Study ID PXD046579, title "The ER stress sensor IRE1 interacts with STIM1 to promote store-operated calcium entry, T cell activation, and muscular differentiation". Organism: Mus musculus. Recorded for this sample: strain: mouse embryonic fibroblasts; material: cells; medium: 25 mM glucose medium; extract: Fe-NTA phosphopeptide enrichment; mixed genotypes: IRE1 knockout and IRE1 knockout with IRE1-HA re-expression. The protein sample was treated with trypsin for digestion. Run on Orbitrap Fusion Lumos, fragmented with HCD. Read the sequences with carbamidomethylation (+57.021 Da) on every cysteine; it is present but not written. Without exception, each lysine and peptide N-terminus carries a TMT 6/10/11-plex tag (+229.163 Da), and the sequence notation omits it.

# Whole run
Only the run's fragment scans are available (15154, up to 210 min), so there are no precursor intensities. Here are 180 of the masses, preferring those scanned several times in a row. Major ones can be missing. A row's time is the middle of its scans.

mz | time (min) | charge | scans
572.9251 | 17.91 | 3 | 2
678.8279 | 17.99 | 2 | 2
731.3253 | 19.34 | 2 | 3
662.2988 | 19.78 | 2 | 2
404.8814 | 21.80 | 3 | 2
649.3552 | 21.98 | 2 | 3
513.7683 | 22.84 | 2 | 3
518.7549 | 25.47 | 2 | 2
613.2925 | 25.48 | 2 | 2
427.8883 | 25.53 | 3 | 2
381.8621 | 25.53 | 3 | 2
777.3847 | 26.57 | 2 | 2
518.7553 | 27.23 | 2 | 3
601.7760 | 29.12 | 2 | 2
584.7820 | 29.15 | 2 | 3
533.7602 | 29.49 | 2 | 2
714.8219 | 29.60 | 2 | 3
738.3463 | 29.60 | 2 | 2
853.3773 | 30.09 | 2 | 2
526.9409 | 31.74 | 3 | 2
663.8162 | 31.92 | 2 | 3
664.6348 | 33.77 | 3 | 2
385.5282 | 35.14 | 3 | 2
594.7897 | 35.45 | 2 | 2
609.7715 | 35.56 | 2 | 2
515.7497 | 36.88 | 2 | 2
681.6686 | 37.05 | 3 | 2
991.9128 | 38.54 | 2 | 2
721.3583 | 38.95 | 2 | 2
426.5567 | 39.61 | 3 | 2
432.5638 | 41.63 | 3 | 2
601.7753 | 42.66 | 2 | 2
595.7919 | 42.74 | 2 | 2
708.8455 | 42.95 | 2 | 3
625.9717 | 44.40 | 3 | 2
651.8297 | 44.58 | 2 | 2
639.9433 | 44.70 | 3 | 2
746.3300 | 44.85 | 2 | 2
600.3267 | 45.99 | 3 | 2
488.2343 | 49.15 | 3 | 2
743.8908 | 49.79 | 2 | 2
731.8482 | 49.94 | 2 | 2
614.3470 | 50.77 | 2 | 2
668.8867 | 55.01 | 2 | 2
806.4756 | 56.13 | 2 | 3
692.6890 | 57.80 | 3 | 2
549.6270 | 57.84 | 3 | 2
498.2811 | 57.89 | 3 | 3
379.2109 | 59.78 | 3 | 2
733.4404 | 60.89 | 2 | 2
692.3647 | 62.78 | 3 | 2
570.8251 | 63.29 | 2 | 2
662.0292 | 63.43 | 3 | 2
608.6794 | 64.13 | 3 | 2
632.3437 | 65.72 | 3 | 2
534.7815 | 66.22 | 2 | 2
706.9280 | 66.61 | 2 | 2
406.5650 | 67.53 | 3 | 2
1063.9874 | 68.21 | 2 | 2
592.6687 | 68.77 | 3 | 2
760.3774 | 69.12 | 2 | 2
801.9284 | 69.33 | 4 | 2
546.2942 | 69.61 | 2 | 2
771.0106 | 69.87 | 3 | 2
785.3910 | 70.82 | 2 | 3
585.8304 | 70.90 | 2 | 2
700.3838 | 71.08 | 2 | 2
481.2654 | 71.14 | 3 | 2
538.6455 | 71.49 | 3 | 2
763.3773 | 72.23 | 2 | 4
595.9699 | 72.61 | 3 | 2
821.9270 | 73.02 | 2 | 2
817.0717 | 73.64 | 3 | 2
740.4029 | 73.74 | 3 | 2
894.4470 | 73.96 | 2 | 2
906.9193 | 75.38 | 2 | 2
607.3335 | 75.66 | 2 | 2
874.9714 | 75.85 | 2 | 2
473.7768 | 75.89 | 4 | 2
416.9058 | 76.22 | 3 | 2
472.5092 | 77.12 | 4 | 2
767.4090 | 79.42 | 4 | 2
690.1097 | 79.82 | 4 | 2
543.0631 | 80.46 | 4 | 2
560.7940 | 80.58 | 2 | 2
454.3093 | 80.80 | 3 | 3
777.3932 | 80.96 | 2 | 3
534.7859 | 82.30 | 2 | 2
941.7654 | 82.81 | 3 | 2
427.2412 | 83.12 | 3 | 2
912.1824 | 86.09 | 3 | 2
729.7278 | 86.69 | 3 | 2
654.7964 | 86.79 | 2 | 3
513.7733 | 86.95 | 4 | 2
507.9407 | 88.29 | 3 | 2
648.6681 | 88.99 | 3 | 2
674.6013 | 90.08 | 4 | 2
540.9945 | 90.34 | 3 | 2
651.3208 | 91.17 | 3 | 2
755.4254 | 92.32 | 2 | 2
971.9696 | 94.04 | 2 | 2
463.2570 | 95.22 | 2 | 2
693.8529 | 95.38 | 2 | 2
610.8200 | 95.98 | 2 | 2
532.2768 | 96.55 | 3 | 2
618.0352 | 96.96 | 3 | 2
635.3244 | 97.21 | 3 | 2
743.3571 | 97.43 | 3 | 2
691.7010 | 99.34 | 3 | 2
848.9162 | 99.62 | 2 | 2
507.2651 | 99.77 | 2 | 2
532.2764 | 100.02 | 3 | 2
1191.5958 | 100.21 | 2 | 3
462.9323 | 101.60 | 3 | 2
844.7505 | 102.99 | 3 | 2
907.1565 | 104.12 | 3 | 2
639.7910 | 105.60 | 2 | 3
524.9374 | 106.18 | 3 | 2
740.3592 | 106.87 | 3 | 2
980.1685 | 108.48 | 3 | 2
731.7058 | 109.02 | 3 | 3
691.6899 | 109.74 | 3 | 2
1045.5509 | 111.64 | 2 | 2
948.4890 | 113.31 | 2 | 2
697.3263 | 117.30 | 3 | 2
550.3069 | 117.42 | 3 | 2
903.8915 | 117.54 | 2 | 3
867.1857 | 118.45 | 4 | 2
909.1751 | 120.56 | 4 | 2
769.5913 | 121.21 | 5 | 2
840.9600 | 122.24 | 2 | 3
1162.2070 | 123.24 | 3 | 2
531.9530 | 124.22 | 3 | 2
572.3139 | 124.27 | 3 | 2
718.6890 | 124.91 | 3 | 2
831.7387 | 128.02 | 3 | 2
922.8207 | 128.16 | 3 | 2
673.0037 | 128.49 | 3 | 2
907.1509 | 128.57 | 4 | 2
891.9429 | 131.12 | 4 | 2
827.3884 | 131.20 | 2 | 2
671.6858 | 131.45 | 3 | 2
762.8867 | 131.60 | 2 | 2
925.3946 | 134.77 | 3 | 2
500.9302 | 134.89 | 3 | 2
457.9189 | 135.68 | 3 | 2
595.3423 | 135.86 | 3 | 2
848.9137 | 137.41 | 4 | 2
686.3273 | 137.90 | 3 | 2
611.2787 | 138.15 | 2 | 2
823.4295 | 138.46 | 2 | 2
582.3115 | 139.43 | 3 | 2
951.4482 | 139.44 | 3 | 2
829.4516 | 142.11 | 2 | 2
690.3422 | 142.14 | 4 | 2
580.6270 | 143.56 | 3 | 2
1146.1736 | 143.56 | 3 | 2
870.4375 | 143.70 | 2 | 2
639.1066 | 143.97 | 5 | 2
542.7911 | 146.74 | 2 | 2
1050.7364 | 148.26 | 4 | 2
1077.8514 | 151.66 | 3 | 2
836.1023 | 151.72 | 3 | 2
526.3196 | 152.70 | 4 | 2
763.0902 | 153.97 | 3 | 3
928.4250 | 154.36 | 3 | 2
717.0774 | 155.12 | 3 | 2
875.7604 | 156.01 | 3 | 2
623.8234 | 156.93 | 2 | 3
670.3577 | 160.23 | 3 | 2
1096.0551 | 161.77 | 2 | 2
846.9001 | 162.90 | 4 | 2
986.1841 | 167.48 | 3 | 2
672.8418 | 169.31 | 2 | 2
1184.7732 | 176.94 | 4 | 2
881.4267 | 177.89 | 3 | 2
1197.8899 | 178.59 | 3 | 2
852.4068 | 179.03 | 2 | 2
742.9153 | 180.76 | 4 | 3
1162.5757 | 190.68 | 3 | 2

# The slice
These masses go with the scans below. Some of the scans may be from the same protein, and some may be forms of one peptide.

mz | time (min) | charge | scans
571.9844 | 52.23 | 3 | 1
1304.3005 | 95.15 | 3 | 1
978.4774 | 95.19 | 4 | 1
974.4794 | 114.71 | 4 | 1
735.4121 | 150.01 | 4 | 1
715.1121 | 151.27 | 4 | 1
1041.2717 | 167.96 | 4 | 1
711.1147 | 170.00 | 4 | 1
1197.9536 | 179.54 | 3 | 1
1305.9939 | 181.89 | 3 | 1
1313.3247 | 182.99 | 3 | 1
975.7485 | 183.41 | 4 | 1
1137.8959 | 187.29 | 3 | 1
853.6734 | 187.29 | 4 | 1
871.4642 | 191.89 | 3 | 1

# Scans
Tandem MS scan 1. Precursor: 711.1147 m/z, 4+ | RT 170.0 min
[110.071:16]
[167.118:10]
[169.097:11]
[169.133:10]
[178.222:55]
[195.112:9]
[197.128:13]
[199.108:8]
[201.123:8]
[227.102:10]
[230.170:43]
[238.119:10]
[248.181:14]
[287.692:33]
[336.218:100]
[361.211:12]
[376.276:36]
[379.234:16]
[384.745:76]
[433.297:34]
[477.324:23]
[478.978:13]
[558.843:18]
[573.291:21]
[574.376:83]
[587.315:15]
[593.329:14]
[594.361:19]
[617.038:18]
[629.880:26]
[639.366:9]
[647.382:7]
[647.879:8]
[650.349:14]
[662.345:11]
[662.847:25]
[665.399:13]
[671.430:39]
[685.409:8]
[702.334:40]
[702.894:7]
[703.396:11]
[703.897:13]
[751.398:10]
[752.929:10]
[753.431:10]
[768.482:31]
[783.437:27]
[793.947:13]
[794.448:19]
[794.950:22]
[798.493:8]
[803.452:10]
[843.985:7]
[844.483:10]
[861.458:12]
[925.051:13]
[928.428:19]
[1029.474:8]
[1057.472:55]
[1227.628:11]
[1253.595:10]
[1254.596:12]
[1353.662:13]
Suggested sequence: MPDEPEEPVVTVSS[Phospho]PAVPPPTK
P(correct): 0.65
Runners-up: MPDEPEEPVVTVS[Phospho]SPAVPPPTK (0.20); MPDEPEEPVVT[Phospho]VSSPAVPPPTK (0.15)
From: Bromodomain-containing protein 4 (Brd4, Q9ESU6)
Explained peaks, taking the likeliest candidate: internal PP-CO (167.118); internal PA (169.097); internal PV-CO (169.133); internal PP (195.112); internal PV (197.128); internal PT (199.108); internal VT (201.123); internal EP (227.102); intact tag (230.170); y3^2 (287.692); y4^2 (336.218); b1 (361.211); y1 (376.276); y5^2 (384.745); y2 (477.324); b3 (573.291); y3 (574.376); y4 (671.430); b4 (702.334); y5 (768.482); b6 (928.428); a7 (1029.474); b7 (1057.472); b9 (1253.595); b9 iso1 (1254.596)

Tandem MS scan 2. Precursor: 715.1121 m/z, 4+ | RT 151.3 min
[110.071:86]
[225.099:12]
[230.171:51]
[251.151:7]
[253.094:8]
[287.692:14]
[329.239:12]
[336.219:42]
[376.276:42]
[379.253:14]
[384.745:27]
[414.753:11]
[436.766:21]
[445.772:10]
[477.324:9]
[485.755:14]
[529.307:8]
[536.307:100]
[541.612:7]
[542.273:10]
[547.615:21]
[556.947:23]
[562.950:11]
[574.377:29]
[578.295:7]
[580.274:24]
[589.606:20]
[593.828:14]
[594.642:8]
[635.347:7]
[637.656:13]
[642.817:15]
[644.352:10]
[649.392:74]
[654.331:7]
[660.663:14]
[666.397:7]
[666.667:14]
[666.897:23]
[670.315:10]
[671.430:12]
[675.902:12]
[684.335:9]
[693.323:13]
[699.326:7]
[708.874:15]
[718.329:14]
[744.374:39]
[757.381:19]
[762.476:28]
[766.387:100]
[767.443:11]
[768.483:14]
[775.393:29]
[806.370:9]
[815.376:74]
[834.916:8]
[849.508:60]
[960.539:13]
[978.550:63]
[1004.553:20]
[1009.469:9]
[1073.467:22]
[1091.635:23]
Suggested sequence: M[Oxidation]PDEPEEPVVTVSS[Phospho]PAVPPPTK
P(correct): 0.50
Runners-up: M[Oxidation]PDEPEEPVVT[Phospho]VSSPAVPPPTK (0.20); M[Oxidation]PDEPEEPVVTVS[Phospho]SPAVPPPTK (0.15)
From: Bromodomain-containing protein 4 (Brd4, Q9ESU6)
Explained peaks, taking the likeliest candidate: intact tag (230.171); y3^2 (287.692); y4^2 (336.219); y1 (376.276); y5^2 (384.745); y2 (477.324); y3 (574.377); b4-CH4SO (654.331); y4 (671.430); b4 (718.329); y5 (768.483); b5 (815.376); b7-CH4SO (1009.469); b7 (1073.467)
Another precursor seems to contribute: KT[Phospho]SDANETEDHLESLICK, 4+, precursor 715.11. Ions: y2 (536.307); y3 (649.392); y4 (762.476); y5 (849.508); y6 (978.550); y7 (1091.635)

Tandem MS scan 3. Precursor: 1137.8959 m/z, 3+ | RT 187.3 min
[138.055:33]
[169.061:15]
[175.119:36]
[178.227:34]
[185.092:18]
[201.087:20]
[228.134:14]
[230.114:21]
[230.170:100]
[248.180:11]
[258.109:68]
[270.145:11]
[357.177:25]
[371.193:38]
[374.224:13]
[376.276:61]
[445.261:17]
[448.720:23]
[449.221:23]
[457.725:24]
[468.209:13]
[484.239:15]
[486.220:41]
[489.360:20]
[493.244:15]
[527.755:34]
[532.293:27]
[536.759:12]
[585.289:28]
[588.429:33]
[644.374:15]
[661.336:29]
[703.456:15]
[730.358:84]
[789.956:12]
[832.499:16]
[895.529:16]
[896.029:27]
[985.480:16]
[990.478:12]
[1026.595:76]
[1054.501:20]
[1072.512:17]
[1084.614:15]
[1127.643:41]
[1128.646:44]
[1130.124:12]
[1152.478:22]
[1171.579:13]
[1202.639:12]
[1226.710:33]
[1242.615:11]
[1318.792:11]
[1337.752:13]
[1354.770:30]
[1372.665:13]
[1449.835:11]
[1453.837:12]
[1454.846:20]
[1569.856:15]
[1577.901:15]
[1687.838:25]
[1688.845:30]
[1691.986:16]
Suggested sequence: GSASES[Phospho]PSASVAEATTTDVQVTPTALLQLDR
P(correct): 0.95
From: Ribosomal L1 domain-containing protein 1 (Rsl1d1, Q8BVY0)
Explained peaks: y1 (175.119); intact tag (230.170); internal PTA (270.145); internal QLD (357.177); internal VAEA (371.193); b2 (374.224); b3 (445.261); b4 (532.293); y5 (644.374); b5 (661.336); b6-H3PO4 (730.358); b9-H3PO4 (985.480); y9 (1026.595); b10-H3PO4 (1072.512); y10 (1127.643); y10 iso1 (1128.646); b10-H2O (1152.478); b11-H3PO4 (1171.579); y11 (1226.710); b12-H3PO4 (1242.615); y12-NH3 (1337.752); y12 (1354.770); y13 (1453.837); y13 iso1 (1454.846)

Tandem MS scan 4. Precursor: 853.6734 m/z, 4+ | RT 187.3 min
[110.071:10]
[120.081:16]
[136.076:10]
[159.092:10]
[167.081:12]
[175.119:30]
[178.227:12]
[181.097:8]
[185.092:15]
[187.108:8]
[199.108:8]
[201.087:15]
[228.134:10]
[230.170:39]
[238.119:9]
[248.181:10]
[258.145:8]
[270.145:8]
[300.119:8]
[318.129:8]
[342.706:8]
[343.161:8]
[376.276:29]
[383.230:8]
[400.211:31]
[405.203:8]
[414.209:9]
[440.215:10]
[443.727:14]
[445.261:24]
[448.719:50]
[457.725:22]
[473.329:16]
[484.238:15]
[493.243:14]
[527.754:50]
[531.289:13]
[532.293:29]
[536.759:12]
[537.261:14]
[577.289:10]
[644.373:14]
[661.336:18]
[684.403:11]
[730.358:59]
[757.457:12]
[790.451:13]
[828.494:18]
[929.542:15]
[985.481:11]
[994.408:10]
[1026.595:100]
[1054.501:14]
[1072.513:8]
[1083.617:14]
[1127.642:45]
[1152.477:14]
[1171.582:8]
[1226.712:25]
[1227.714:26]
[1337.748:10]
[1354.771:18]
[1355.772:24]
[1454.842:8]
The same neutral mass as scan 3, at another charge and at about the same time. Shared peaks include scan 3's b4, b5, y1, y5, y9, y10, y11 and y12.
Suggested sequence: GSASES[Phospho]PSASVAEATTTDVQVTPTALLQLDR
P(correct): 0.99
From: Ribosomal L1 domain-containing protein 1 (Rsl1d1, Q8BVY0)
Explained peaks: internal PS-H2O (167.081); y1 (175.119); internal TP-H2O (181.097); internal PS (185.092); internal SV (187.108); internal TP (199.108); internal AE (201.087); internal VQ (228.134); intact tag (230.170); internal ASV (258.145); internal PTA (270.145); internal TTD-H2O (300.119); internal TTD (318.129); internal DVQ (343.161); internal PTAL (383.230); b3 (445.261); y4 (531.289); b4 (532.293); y5 (644.373); b5 (661.336); b6-H3PO4 (730.358); y6 (757.457); y7 (828.494); y8 (929.542); b9-H3PO4 (985.481); b8-H2O (994.408); y9 (1026.595); b10-H3PO4 (1072.513); y10 (1127.642); b10-H2O (1152.477); b11-H3PO4 (1171.582); y11 (1226.712); y11 iso1 (1227.714); y12-NH3 (1337.748); y12 (1354.771); y12 iso1 (1355.772)

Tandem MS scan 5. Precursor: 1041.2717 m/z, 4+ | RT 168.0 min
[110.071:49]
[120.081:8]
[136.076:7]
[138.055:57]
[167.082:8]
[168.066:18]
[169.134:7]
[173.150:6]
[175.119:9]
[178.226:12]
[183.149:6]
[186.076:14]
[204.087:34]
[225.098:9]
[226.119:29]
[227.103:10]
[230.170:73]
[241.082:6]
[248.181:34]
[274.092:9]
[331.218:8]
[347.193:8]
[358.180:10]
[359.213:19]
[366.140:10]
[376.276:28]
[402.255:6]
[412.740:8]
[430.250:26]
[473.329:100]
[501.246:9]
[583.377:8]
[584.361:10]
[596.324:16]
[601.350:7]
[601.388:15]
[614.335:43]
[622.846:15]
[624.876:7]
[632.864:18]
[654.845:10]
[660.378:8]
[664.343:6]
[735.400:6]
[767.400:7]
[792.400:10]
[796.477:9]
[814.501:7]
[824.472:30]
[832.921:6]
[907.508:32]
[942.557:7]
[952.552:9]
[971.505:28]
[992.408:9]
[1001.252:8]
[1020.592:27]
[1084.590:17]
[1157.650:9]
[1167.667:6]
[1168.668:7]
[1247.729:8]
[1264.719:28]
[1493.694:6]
Suggested sequence: EAPSPLM[Oxidation]IHSPQMPQFQSLTHQS[Phospho]PPQQNVQPK
P(correct): 0.65
Runners-up: EAPSPLM[Oxidation]IHSPQMPQFQS[Phospho]LTHQSPPQQNVQPK (0.20); EAPSPLM[Oxidation]IHSPQMPQFQSLT[Phospho]HQSPPQQNVQPK (0.10)
From: Bromodomain-containing protein 4 (Brd4, Q9ESU6)
Explained peaks, taking the likeliest candidate: imm H (110.071); imm F (120.081); internal HS (225.098); internal PQ (226.119); intact tag (230.170); a1 (331.218); internal PLM[Oxidation] (358.180); b1 (359.213); y1 (376.276); a2 (402.255); b2 (430.250); y2 (473.329); internal PQFQ (501.246); y3-H2O (583.377); y3-NH3 (584.361); b4-H2O (596.324); y3 (601.388); b4 (614.335); y9^2 (632.864); b10^2 (654.845); internal PPQQNV (664.343); b12^2 (767.400); a6 (796.477); y5 (814.501); b6 (824.472); b13^2 (832.921); b7-CH4SO (907.508); y6 (942.557); b7 (971.505); b8-CH4SO (1020.592); b8 (1084.590); b9-CH4SO (1157.650); y8 (1167.667); y8 iso1 (1168.668); y9 (1264.719)

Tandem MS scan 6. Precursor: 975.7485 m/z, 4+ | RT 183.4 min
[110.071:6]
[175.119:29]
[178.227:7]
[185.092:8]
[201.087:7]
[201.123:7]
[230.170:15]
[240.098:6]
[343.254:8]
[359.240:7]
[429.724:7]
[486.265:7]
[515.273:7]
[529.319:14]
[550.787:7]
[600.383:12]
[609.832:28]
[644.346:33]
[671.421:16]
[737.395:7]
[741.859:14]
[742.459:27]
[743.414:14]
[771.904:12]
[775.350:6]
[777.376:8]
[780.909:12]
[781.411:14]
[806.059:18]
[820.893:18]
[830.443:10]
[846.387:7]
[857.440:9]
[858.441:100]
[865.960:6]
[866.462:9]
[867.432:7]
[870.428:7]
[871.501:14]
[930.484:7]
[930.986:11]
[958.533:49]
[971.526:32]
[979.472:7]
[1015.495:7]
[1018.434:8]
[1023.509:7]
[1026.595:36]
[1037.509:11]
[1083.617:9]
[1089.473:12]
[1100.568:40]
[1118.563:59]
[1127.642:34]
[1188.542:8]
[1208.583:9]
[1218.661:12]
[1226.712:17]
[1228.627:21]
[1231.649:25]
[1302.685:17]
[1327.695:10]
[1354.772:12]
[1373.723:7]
Suggested sequence: MKGS[Phospho]ASESPSASVAEATTTDVQVTPTALLQLDR
P(correct): 0.35
Runners-up: MKGSASES[Phospho]PSASVAEATTTDVQVTPTALLQLDR (0.30); MKGSAS[Phospho]ESPSASVAEATTTDVQVTPTALLQLDR (0.25)
From: Ribosomal L1 domain-containing protein 1 (Rsl1d1, Q8BVY0)
Explained peaks, taking the likeliest candidate: y1 (175.119); intact tag (230.170); b6^2 (550.787); b8-H3PO4^2 (609.832); b11-H3PO4^2 (737.395); b10-H2O^2 (741.859); b11-H2O^2 (777.376); b12-H3PO4^2 (780.909); b12-H3PO4^2 iso1 (781.411); b12-H2O^2 (820.893); b13-H3PO4^2 (830.443); b14-H3PO4^2 (865.960); b14-H3PO4^2 iso1 (866.462); b13-H2O^2 (870.428); b15-H3PO4^2 (930.484); b15-H3PO4^2 iso1 (930.986); b15^2 (979.472); y9 (1026.595); b6 (1100.568); y10 (1127.642); b8-H3PO4 (1218.661); y11 (1226.712); y12 (1354.772)

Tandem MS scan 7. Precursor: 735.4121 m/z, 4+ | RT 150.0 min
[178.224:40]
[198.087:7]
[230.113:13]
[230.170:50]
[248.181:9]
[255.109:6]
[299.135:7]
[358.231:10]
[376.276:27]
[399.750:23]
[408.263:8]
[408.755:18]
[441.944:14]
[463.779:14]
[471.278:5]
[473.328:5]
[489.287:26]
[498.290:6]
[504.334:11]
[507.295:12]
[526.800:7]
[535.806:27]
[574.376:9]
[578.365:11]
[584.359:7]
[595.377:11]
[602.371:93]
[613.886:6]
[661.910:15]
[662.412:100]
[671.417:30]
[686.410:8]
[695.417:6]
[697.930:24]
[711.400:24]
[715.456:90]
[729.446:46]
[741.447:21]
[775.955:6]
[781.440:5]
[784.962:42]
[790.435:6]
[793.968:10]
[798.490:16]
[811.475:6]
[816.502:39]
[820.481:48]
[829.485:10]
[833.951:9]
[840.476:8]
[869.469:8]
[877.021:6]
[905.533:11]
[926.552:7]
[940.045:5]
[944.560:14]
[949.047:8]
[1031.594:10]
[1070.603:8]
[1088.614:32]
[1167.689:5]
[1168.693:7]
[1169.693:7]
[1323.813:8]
Suggested sequence: ATSLLTQSGLASSAPAKS[Phospho]PGAQK
P(correct): 0.99
From: Ribosomal L1 domain-containing protein 1 (Rsl1d1, Q8BVY0)
Explained peaks: internal TQ (230.113); intact tag (230.170); y1 (376.276); b3-H2O (471.278); b3 (489.287); y2 (504.334); a4 (574.376); y7-H3PO4^2 (578.365); b4-H2O (584.359); b4 (602.371); y8-H3PO4^2 (613.886); y9-H3PO4^2 (662.412); y10-H3PO4^2 (697.930); y9^2 (711.400); b5 (715.456); y5 (729.446); y11-H3PO4^2 (741.447); y12-H3PO4^2 (784.962); y11^2 (790.435); b6-H2O (798.490); b6 (816.502); y13-H3PO4^2 (820.481); y12^2 (833.951); y13^2 (869.469); y14-H3PO4^2 (877.021); y15-H3PO4^2 (905.533); b7-H2O (926.552); b7 (944.560); y16-H3PO4^2 (949.047); b8 (1031.594); b9-H2O (1070.603); b9 (1088.614); y9-H3PO4 (1323.813)

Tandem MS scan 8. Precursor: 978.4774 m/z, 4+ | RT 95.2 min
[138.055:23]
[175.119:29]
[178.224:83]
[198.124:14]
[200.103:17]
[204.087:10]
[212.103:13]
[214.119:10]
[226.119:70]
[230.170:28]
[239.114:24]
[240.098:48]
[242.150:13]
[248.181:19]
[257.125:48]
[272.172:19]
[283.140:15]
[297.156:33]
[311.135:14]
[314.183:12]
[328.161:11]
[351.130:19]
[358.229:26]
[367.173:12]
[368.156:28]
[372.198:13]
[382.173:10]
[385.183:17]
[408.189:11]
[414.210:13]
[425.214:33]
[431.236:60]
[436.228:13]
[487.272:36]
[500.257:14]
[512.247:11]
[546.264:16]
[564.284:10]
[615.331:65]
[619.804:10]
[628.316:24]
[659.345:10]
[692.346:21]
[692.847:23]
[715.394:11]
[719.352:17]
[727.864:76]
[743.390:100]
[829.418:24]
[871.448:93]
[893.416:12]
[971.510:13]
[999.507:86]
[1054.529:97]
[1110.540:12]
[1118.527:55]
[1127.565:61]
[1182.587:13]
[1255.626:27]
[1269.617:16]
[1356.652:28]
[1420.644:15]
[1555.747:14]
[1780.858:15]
Suggested sequence: QEQQQQQQQAAAVAAASAPQAQSSQPQSM[Oxidation]LDQQR
P(correct): 0.90
From: Bromodomain-containing protein 4 (Brd4, Q9ESU6)
Explained peaks: y1 (175.119); internal AAA (214.119); intact tag (230.170); internal AAV (242.150); internal APQ (297.156); internal QQA (328.161); b1 (358.229); internal QQQ (385.183); y3-NH3 (414.210); internal PQAQ (425.214); y3 (431.236); b2 (487.272); internal PQAQS (512.247); y4 (546.264); b3 (615.331); y5 (659.345); a4 (715.394); b4 (743.390); y7-CH4SO (829.418); b5 (871.448); y7 (893.416); a6 (971.510); b6 (999.507); y9-CH4SO (1054.529); b7-NH3 (1110.540); y9 (1118.527); b7 (1127.565); y10-CH4SO (1182.587); b8 (1255.626); y11-CH4SO (1269.617); y12-CH4SO (1356.652); y12 (1420.644); y14-CH4SO (1555.747); y16-CH4SO (1780.858)

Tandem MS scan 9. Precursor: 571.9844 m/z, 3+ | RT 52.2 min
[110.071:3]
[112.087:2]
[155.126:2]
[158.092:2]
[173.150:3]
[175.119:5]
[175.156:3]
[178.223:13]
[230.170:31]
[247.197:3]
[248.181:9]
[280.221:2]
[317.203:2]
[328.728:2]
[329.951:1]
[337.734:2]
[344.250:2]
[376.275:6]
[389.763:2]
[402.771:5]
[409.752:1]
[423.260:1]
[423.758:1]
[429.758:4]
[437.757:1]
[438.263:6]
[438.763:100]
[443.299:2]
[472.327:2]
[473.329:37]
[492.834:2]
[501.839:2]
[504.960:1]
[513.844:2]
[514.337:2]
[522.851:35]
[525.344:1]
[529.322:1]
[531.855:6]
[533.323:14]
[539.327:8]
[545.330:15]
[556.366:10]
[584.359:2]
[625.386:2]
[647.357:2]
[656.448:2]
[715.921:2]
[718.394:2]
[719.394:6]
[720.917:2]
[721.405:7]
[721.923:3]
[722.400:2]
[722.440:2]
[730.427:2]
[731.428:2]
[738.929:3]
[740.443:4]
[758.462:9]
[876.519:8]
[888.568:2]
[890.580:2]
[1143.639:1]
Suggested sequence: SKSDPST[Phospho]PK
P(correct): 0.90
Runners-up: SKSDPS[Phospho]TPK (0.10)
From: Ribosomal L1 domain-containing protein 1 (Rsl1d1, Q8BVY0)
Explained peaks, taking the likeliest candidate: intact tag (230.170); b1 (317.203); b2-H2O^2 (328.728); b2^2 (337.734); y1 (376.275); b4-H2O^2 (429.758); b4^2 (438.763); y2 (473.329); parent-H3PO4^3 (539.327); y3-H3PO4 (556.366); b2-H2O (656.448); b4 (876.519); b7-H3PO4 (1143.639)

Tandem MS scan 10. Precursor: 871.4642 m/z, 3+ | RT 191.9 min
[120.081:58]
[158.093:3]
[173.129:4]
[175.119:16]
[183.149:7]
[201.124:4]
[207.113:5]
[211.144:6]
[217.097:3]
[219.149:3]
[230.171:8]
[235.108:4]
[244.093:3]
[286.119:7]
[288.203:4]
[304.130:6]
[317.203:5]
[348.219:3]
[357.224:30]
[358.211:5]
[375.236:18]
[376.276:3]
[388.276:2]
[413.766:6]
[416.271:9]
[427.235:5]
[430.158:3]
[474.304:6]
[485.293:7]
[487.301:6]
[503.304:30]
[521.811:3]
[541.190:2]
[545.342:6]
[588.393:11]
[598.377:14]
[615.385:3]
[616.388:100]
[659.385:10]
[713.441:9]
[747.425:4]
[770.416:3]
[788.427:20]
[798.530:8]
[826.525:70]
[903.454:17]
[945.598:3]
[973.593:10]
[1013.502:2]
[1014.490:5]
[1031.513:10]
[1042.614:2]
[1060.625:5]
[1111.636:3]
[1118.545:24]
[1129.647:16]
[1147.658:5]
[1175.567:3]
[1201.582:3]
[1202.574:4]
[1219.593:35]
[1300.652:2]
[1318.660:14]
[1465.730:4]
Suggested sequence: SVSLPIFSSFVTSQDENAVSLR
P(correct): 0.99
From: Ribosomal L1 domain-containing protein 1 (Rsl1d1, Q8BVY0)
Explained peaks: imm F (120.081); y1-NH3 (158.093); internal SL-CO (173.129); y1 (175.119); internal LP-CO (183.149); internal SL (201.124); internal FS-CO (207.113); internal LP (211.144); internal FS-H2O (217.097); intact tag (230.171); internal FS (235.108); internal QD (244.093); y2 (288.203); b1 (317.203); y3-H2O (357.224); y3-NH3 (358.211); y3 (375.236); a2 (388.276); b2 (416.271); internal DENA (430.158); y4 (474.304); b3-H2O (485.293); b3 (503.304); y5 (545.342); a4 (588.393); b4-H2O (598.377); b4 (616.388); y6 (659.385); b5 (713.441); y7-H2O (770.416); y7 (788.427); a6 (798.530); b6 (826.525); y8 (903.454); a7 (945.598); b7 (973.593); y9-H2O (1013.502); y9-NH3 (1014.490); y9 (1031.513); b8-H2O (1042.614); b8 (1060.625); y10 (1118.545); b9-H2O (1129.647); b9 (1147.658); y11-H2O (1201.582); y11-NH3 (1202.574); y11 (1219.593); y12-H2O (1300.652); y12 (1318.660); y13 (1465.730)

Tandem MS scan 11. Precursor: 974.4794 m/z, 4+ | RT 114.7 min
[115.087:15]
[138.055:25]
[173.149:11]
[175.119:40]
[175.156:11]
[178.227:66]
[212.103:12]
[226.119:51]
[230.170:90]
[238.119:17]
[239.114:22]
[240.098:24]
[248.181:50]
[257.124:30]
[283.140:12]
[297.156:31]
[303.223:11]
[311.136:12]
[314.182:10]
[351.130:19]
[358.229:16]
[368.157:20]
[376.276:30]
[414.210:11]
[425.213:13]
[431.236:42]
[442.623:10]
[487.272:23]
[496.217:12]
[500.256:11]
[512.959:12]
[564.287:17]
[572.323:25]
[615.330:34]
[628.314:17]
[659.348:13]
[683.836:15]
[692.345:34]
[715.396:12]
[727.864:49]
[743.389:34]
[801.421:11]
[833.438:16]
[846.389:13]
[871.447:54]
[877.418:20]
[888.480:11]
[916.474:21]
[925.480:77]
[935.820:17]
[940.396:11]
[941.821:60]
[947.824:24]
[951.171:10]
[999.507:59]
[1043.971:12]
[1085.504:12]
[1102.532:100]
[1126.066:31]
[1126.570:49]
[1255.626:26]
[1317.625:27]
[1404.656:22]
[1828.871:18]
Relative to scan 8, the neutral mass is about 15.99 Da lighter. Shared peaks include that scan's b3, b4, b5, b6, b8, y1, y3 and y5. Moved by the same mass: that scan's y7 to 877.418, y9 to 1102.532, y12 to 1404.656.
Suggested sequence: QEQQQQQQQAAAVAAASAPQAQSSQPQSMLDQQR
P(correct): 0.90
From: Bromodomain-containing protein 4 (Brd4, Q9ESU6)
Explained peaks: y1 (175.119); intact tag (230.170); internal APQ (297.156); b1 (358.229); y3-NH3 (414.210); internal PQAQ (425.213); y3 (431.236); b2 (487.272); b3 (615.330); y5 (659.348); a4 (715.396); b4 (743.389); b5 (871.447); y7 (877.418); b6 (999.507); y9-NH3 (1085.504); y9 (1102.532); b8 (1255.626); y11 (1317.625); y12 (1404.656); y16 (1828.871)

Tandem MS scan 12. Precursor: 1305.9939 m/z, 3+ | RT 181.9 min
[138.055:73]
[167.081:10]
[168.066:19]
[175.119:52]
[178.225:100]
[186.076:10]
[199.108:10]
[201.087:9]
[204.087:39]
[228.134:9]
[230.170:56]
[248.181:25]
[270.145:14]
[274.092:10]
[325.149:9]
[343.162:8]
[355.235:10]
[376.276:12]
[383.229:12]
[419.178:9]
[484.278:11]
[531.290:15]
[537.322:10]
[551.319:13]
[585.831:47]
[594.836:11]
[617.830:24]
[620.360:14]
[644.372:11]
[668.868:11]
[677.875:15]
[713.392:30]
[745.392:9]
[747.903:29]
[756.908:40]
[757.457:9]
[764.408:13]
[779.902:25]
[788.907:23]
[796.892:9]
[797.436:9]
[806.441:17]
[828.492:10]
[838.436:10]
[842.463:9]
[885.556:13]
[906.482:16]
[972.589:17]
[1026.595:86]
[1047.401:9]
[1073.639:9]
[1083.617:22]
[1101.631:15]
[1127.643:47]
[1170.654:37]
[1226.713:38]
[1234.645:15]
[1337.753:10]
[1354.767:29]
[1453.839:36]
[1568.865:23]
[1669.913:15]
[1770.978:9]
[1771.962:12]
Relative to scan 3, this peptide measures about 504.29 Da heavier. Shared peaks include that scan's y1, y5, y9, y10, y11, y12 and y13.
Suggested sequence: M[Oxidation]KGSASES[Phospho]PSASVAEATTTDVQVTPTALLQLDR
P(correct): 0.55
Runners-up: M[Oxidation]KGS[Phospho]ASESPSASVAEATTTDVQVTPTALLQLDR (0.20); M[Oxidation]KGSAS[Phospho]ESPSASVAEATTTDVQVTPTALLQLDR (0.20)
From: Ribosomal L1 domain-containing protein 1 (Rsl1d1, Q8BVY0)
Explained peaks, taking the likeliest candidate: y1 (175.119); intact tag (230.170); internal PTA (270.145); internal DVQ (343.162); internal LLQ (355.235); internal PTAL (383.229); internal TTTD (419.178); y4 (531.290); b8-H3PO4^2 (617.830); y5 (644.372); b11-H3PO4^2 (745.392); y6 (757.457); b12-H3PO4^2 (788.907); y7 (828.492); b13-H3PO4^2 (838.436); b5-CH4SO (885.556); b6-CH4SO (972.589); y9 (1026.595); b7-CH4SO (1101.631); y10 (1127.643); y11 (1226.713); b8-H3PO4 (1234.645); y12-NH3 (1337.753); y12 (1354.767); y13 (1453.839); y14 (1568.865); y15 (1669.913)

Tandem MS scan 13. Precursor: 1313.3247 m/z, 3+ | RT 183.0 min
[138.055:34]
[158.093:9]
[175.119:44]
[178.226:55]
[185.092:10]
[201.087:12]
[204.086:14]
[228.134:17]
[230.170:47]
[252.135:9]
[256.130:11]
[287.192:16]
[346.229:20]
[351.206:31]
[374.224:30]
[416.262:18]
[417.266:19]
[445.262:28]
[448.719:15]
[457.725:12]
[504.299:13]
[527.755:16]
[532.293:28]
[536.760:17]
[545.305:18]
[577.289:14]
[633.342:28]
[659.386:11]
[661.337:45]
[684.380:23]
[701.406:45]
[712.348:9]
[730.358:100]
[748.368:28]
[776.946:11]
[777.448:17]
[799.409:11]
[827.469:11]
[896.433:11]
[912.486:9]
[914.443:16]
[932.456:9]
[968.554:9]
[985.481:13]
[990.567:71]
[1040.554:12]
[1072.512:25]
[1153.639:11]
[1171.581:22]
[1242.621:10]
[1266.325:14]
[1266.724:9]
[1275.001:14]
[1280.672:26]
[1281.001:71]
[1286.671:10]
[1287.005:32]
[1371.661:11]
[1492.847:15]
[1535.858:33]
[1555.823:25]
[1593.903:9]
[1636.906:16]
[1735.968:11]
Compared with scan 3, this peptide measures about 526.29 Da heavier. The peaks in common include that scan's b2, b3, b4, b5 and y1.
Suggested sequence: GSASESPSAS[Phospho]VAEATTTDVQVTPTALLQLDREQIR
P(correct): 0.85
Runners-up: GSASESPS[Phospho]ASVAEATTTDVQVTPTALLQLDREQIR (0.05)
From: Ribosomal L1 domain-containing protein 1 (Rsl1d1, Q8BVY0)
Explained peaks, taking the likeliest candidate: y1-NH3 (158.093); y1 (175.119); internal SP (185.092); internal AE (201.087); internal VQ (228.134); intact tag (230.170); internal PSA (256.130); b1 (287.192); a2 (346.229); y5^2 (351.206); b2 (374.224); y3 (416.262); a3 (417.266); b3 (445.262); a4 (504.299); b4 (532.293); y4 (545.305); a5 (633.342); b5 (661.337); y5-NH3 (684.380); y5 (701.406); b6-H2O (730.358); b6 (748.368); y13^2 (776.946); y13^2 iso1 (777.448); y6-NH3 (799.409); y14^2 (827.469); y7-NH3 (912.486); b8-H2O (914.443); b8 (932.456); b9-H2O (985.481); y17^2 (990.567); y8-NH3 (1040.554); b10-H3PO4 (1072.512); y9-NH3 (1153.639); b11-H3PO4 (1171.581); b12-H3PO4 (1242.621); y10-NH3 (1266.724); parent-H3PO4^3 (1280.672); parent-H3PO4^3 iso1 (1281.001); b13-H3PO4 (1371.661); y13-NH3 (1535.858); y14-NH3 (1636.906); y15-NH3 (1735.968)

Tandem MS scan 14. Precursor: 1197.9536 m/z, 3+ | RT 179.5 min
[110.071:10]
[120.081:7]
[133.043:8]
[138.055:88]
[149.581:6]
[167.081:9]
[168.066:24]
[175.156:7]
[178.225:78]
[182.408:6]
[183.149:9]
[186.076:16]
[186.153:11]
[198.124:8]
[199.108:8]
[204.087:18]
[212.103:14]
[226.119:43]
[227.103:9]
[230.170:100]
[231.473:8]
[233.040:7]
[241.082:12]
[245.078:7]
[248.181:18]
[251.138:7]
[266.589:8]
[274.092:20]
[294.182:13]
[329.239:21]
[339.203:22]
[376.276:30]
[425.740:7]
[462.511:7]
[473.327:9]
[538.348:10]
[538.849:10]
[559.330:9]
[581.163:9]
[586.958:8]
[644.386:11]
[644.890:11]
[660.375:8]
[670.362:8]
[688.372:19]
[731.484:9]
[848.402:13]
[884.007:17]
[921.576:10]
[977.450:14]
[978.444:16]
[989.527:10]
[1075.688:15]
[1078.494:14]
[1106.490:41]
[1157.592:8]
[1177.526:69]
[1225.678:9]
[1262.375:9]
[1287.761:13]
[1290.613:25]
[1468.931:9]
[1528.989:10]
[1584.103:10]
Suggested sequence: VTEECEEAIPQLVPIGET[Phospho]PDKENVK
P(correct): 0.99
From: Ribosomal L1 domain-containing protein 1 (Rsl1d1, Q8BVY0)
Explained peaks: imm C(cam) (133.043); intact tag (230.170); b1 (329.239); internal IPQ (339.203); y1 (376.276); y5^2 (538.348); y5^2 iso1 (538.849); b3 (559.330); y7^2 (644.386); y7^2 iso1 (644.890); a4 (660.375); b4-H2O (670.362); b4 (688.372); b5 (848.402); y12-H3PO4^2 (884.007); b6 (977.450); y5 (1075.688); a7 (1078.494); b7 (1106.490); b8 (1177.526); y7 (1287.761); b9 (1290.613)

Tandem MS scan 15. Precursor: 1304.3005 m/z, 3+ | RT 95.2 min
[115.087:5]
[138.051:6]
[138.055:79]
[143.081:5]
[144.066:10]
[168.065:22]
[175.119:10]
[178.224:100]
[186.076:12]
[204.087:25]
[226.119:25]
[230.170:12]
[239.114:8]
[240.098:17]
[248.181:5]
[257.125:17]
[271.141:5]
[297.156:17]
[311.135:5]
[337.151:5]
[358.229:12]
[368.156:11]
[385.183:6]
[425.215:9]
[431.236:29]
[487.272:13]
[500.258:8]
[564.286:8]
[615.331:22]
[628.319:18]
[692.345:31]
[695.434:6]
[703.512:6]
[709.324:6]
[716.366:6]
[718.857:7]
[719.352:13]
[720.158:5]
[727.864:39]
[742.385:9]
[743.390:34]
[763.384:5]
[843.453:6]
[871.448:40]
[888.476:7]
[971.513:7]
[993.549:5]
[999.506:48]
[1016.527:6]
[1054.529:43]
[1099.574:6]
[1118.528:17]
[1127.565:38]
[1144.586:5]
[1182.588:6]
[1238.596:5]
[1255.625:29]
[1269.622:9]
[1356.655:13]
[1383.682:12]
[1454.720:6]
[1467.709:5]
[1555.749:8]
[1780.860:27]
Same neutral mass as scan 8, at another charge and at about the same time. Recurring here: scan 8's b4, b5, b6, b7, b8, y1, y3 and y9.
Suggested sequence: QEQQQQQQQAAAVAAASAPQAQSSQPQSM[Oxidation]LDQQR
P(correct): 0.90
From: Bromodomain-containing protein 4 (Brd4, Q9ESU6)
Explained peaks: y1 (175.119); intact tag (230.170); internal QAA (271.141); internal APQ (297.156); b1 (358.229); internal QQQ (385.183); internal PQAQ (425.215); y3 (431.236); b2 (487.272); b3 (615.331); y6-CH4SO (742.385); b4 (743.390); a5 (843.453); b5 (871.448); a6 (971.513); b6 (999.506); y9-CH4SO (1054.529); a7 (1099.574); y9 (1118.528); b7 (1127.565); y10-CH4SO (1182.588); b8-NH3 (1238.596); b8 (1255.625); y11-CH4SO (1269.622); y12-CH4SO (1356.655); b9 (1383.682); b10 (1454.720); y14-CH4SO (1555.749); y16-CH4SO (1780.860)

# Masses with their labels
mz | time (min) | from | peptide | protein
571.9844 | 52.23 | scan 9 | SKSDPST[Phospho]PK (site uncertain) | Rsl1d1
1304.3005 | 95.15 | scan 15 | QEQQQQQQQAAAVAAASAPQAQSSQPQSM[Oxidation]LDQQR | Brd4
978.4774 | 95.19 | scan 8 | QEQQQQQQQAAAVAAASAPQAQSSQPQSM[Oxidation]LDQQR | Brd4
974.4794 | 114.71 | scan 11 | QEQQQQQQQAAAVAAASAPQAQSSQPQSMLDQQR | Brd4
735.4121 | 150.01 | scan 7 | ATSLLTQSGLASSAPAKS[Phospho]PGAQK | Rsl1d1
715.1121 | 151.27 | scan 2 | M[Oxidation]PDEPEEPVVTVSS[Phospho]PAVPPPTK (site uncertain) | Brd4
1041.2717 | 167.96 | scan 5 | EAPSPLM[Oxidation]IHSPQMPQFQSLTHQS[Phospho]PPQQNVQPK (site uncertain) | Brd4
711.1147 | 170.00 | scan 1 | MPDEPEEPVVTVSS[Phospho]PAVPPPTK (site uncertain) | Brd4
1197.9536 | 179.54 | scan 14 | VTEECEEAIPQLVPIGET[Phospho]PDKENVK | Rsl1d1
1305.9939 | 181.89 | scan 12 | M[Oxidation]KGSASES[Phospho]PSASVAEATTTDVQVTPTALLQLDR (site uncertain) | Rsl1d1
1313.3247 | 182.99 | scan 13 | GSASESPSAS[Phospho]VAEATTTDVQVTPTALLQLDREQIR (site uncertain) | Rsl1d1
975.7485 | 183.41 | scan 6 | MKGS[Phospho]ASESPSASVAEATTTDVQVTPTALLQLDR (site uncertain) | Rsl1d1
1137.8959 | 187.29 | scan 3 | GSASES[Phospho]PSASVAEATTTDVQVTPTALLQLDR | Rsl1d1
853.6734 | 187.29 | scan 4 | GSASES[Phospho]PSASVAEATTTDVQVTPTALLQLDR | Rsl1d1
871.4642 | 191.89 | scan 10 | SVSLPIFSSFVTSQDENAVSLR | Rsl1d1

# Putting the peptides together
- Scans 1, 2, 5, 8, 11 and 15: 3 peptides of Bromodomain-containing protein 4 (Brd4, Q9ESU6). These scans cover residues 458-479, 1064-1095 and 1330-1363 of its 1400 residues.
- Scans 3, 4, 6, 7, 9, 10, 12, 13 and 14: 7 peptides of Ribosomal L1 domain-containing protein 1 (Rsl1d1, Q8BVY0). These scans cover residues 1-37, 257-278, 309-331, 343-367 and 379-387 of its 452 residues.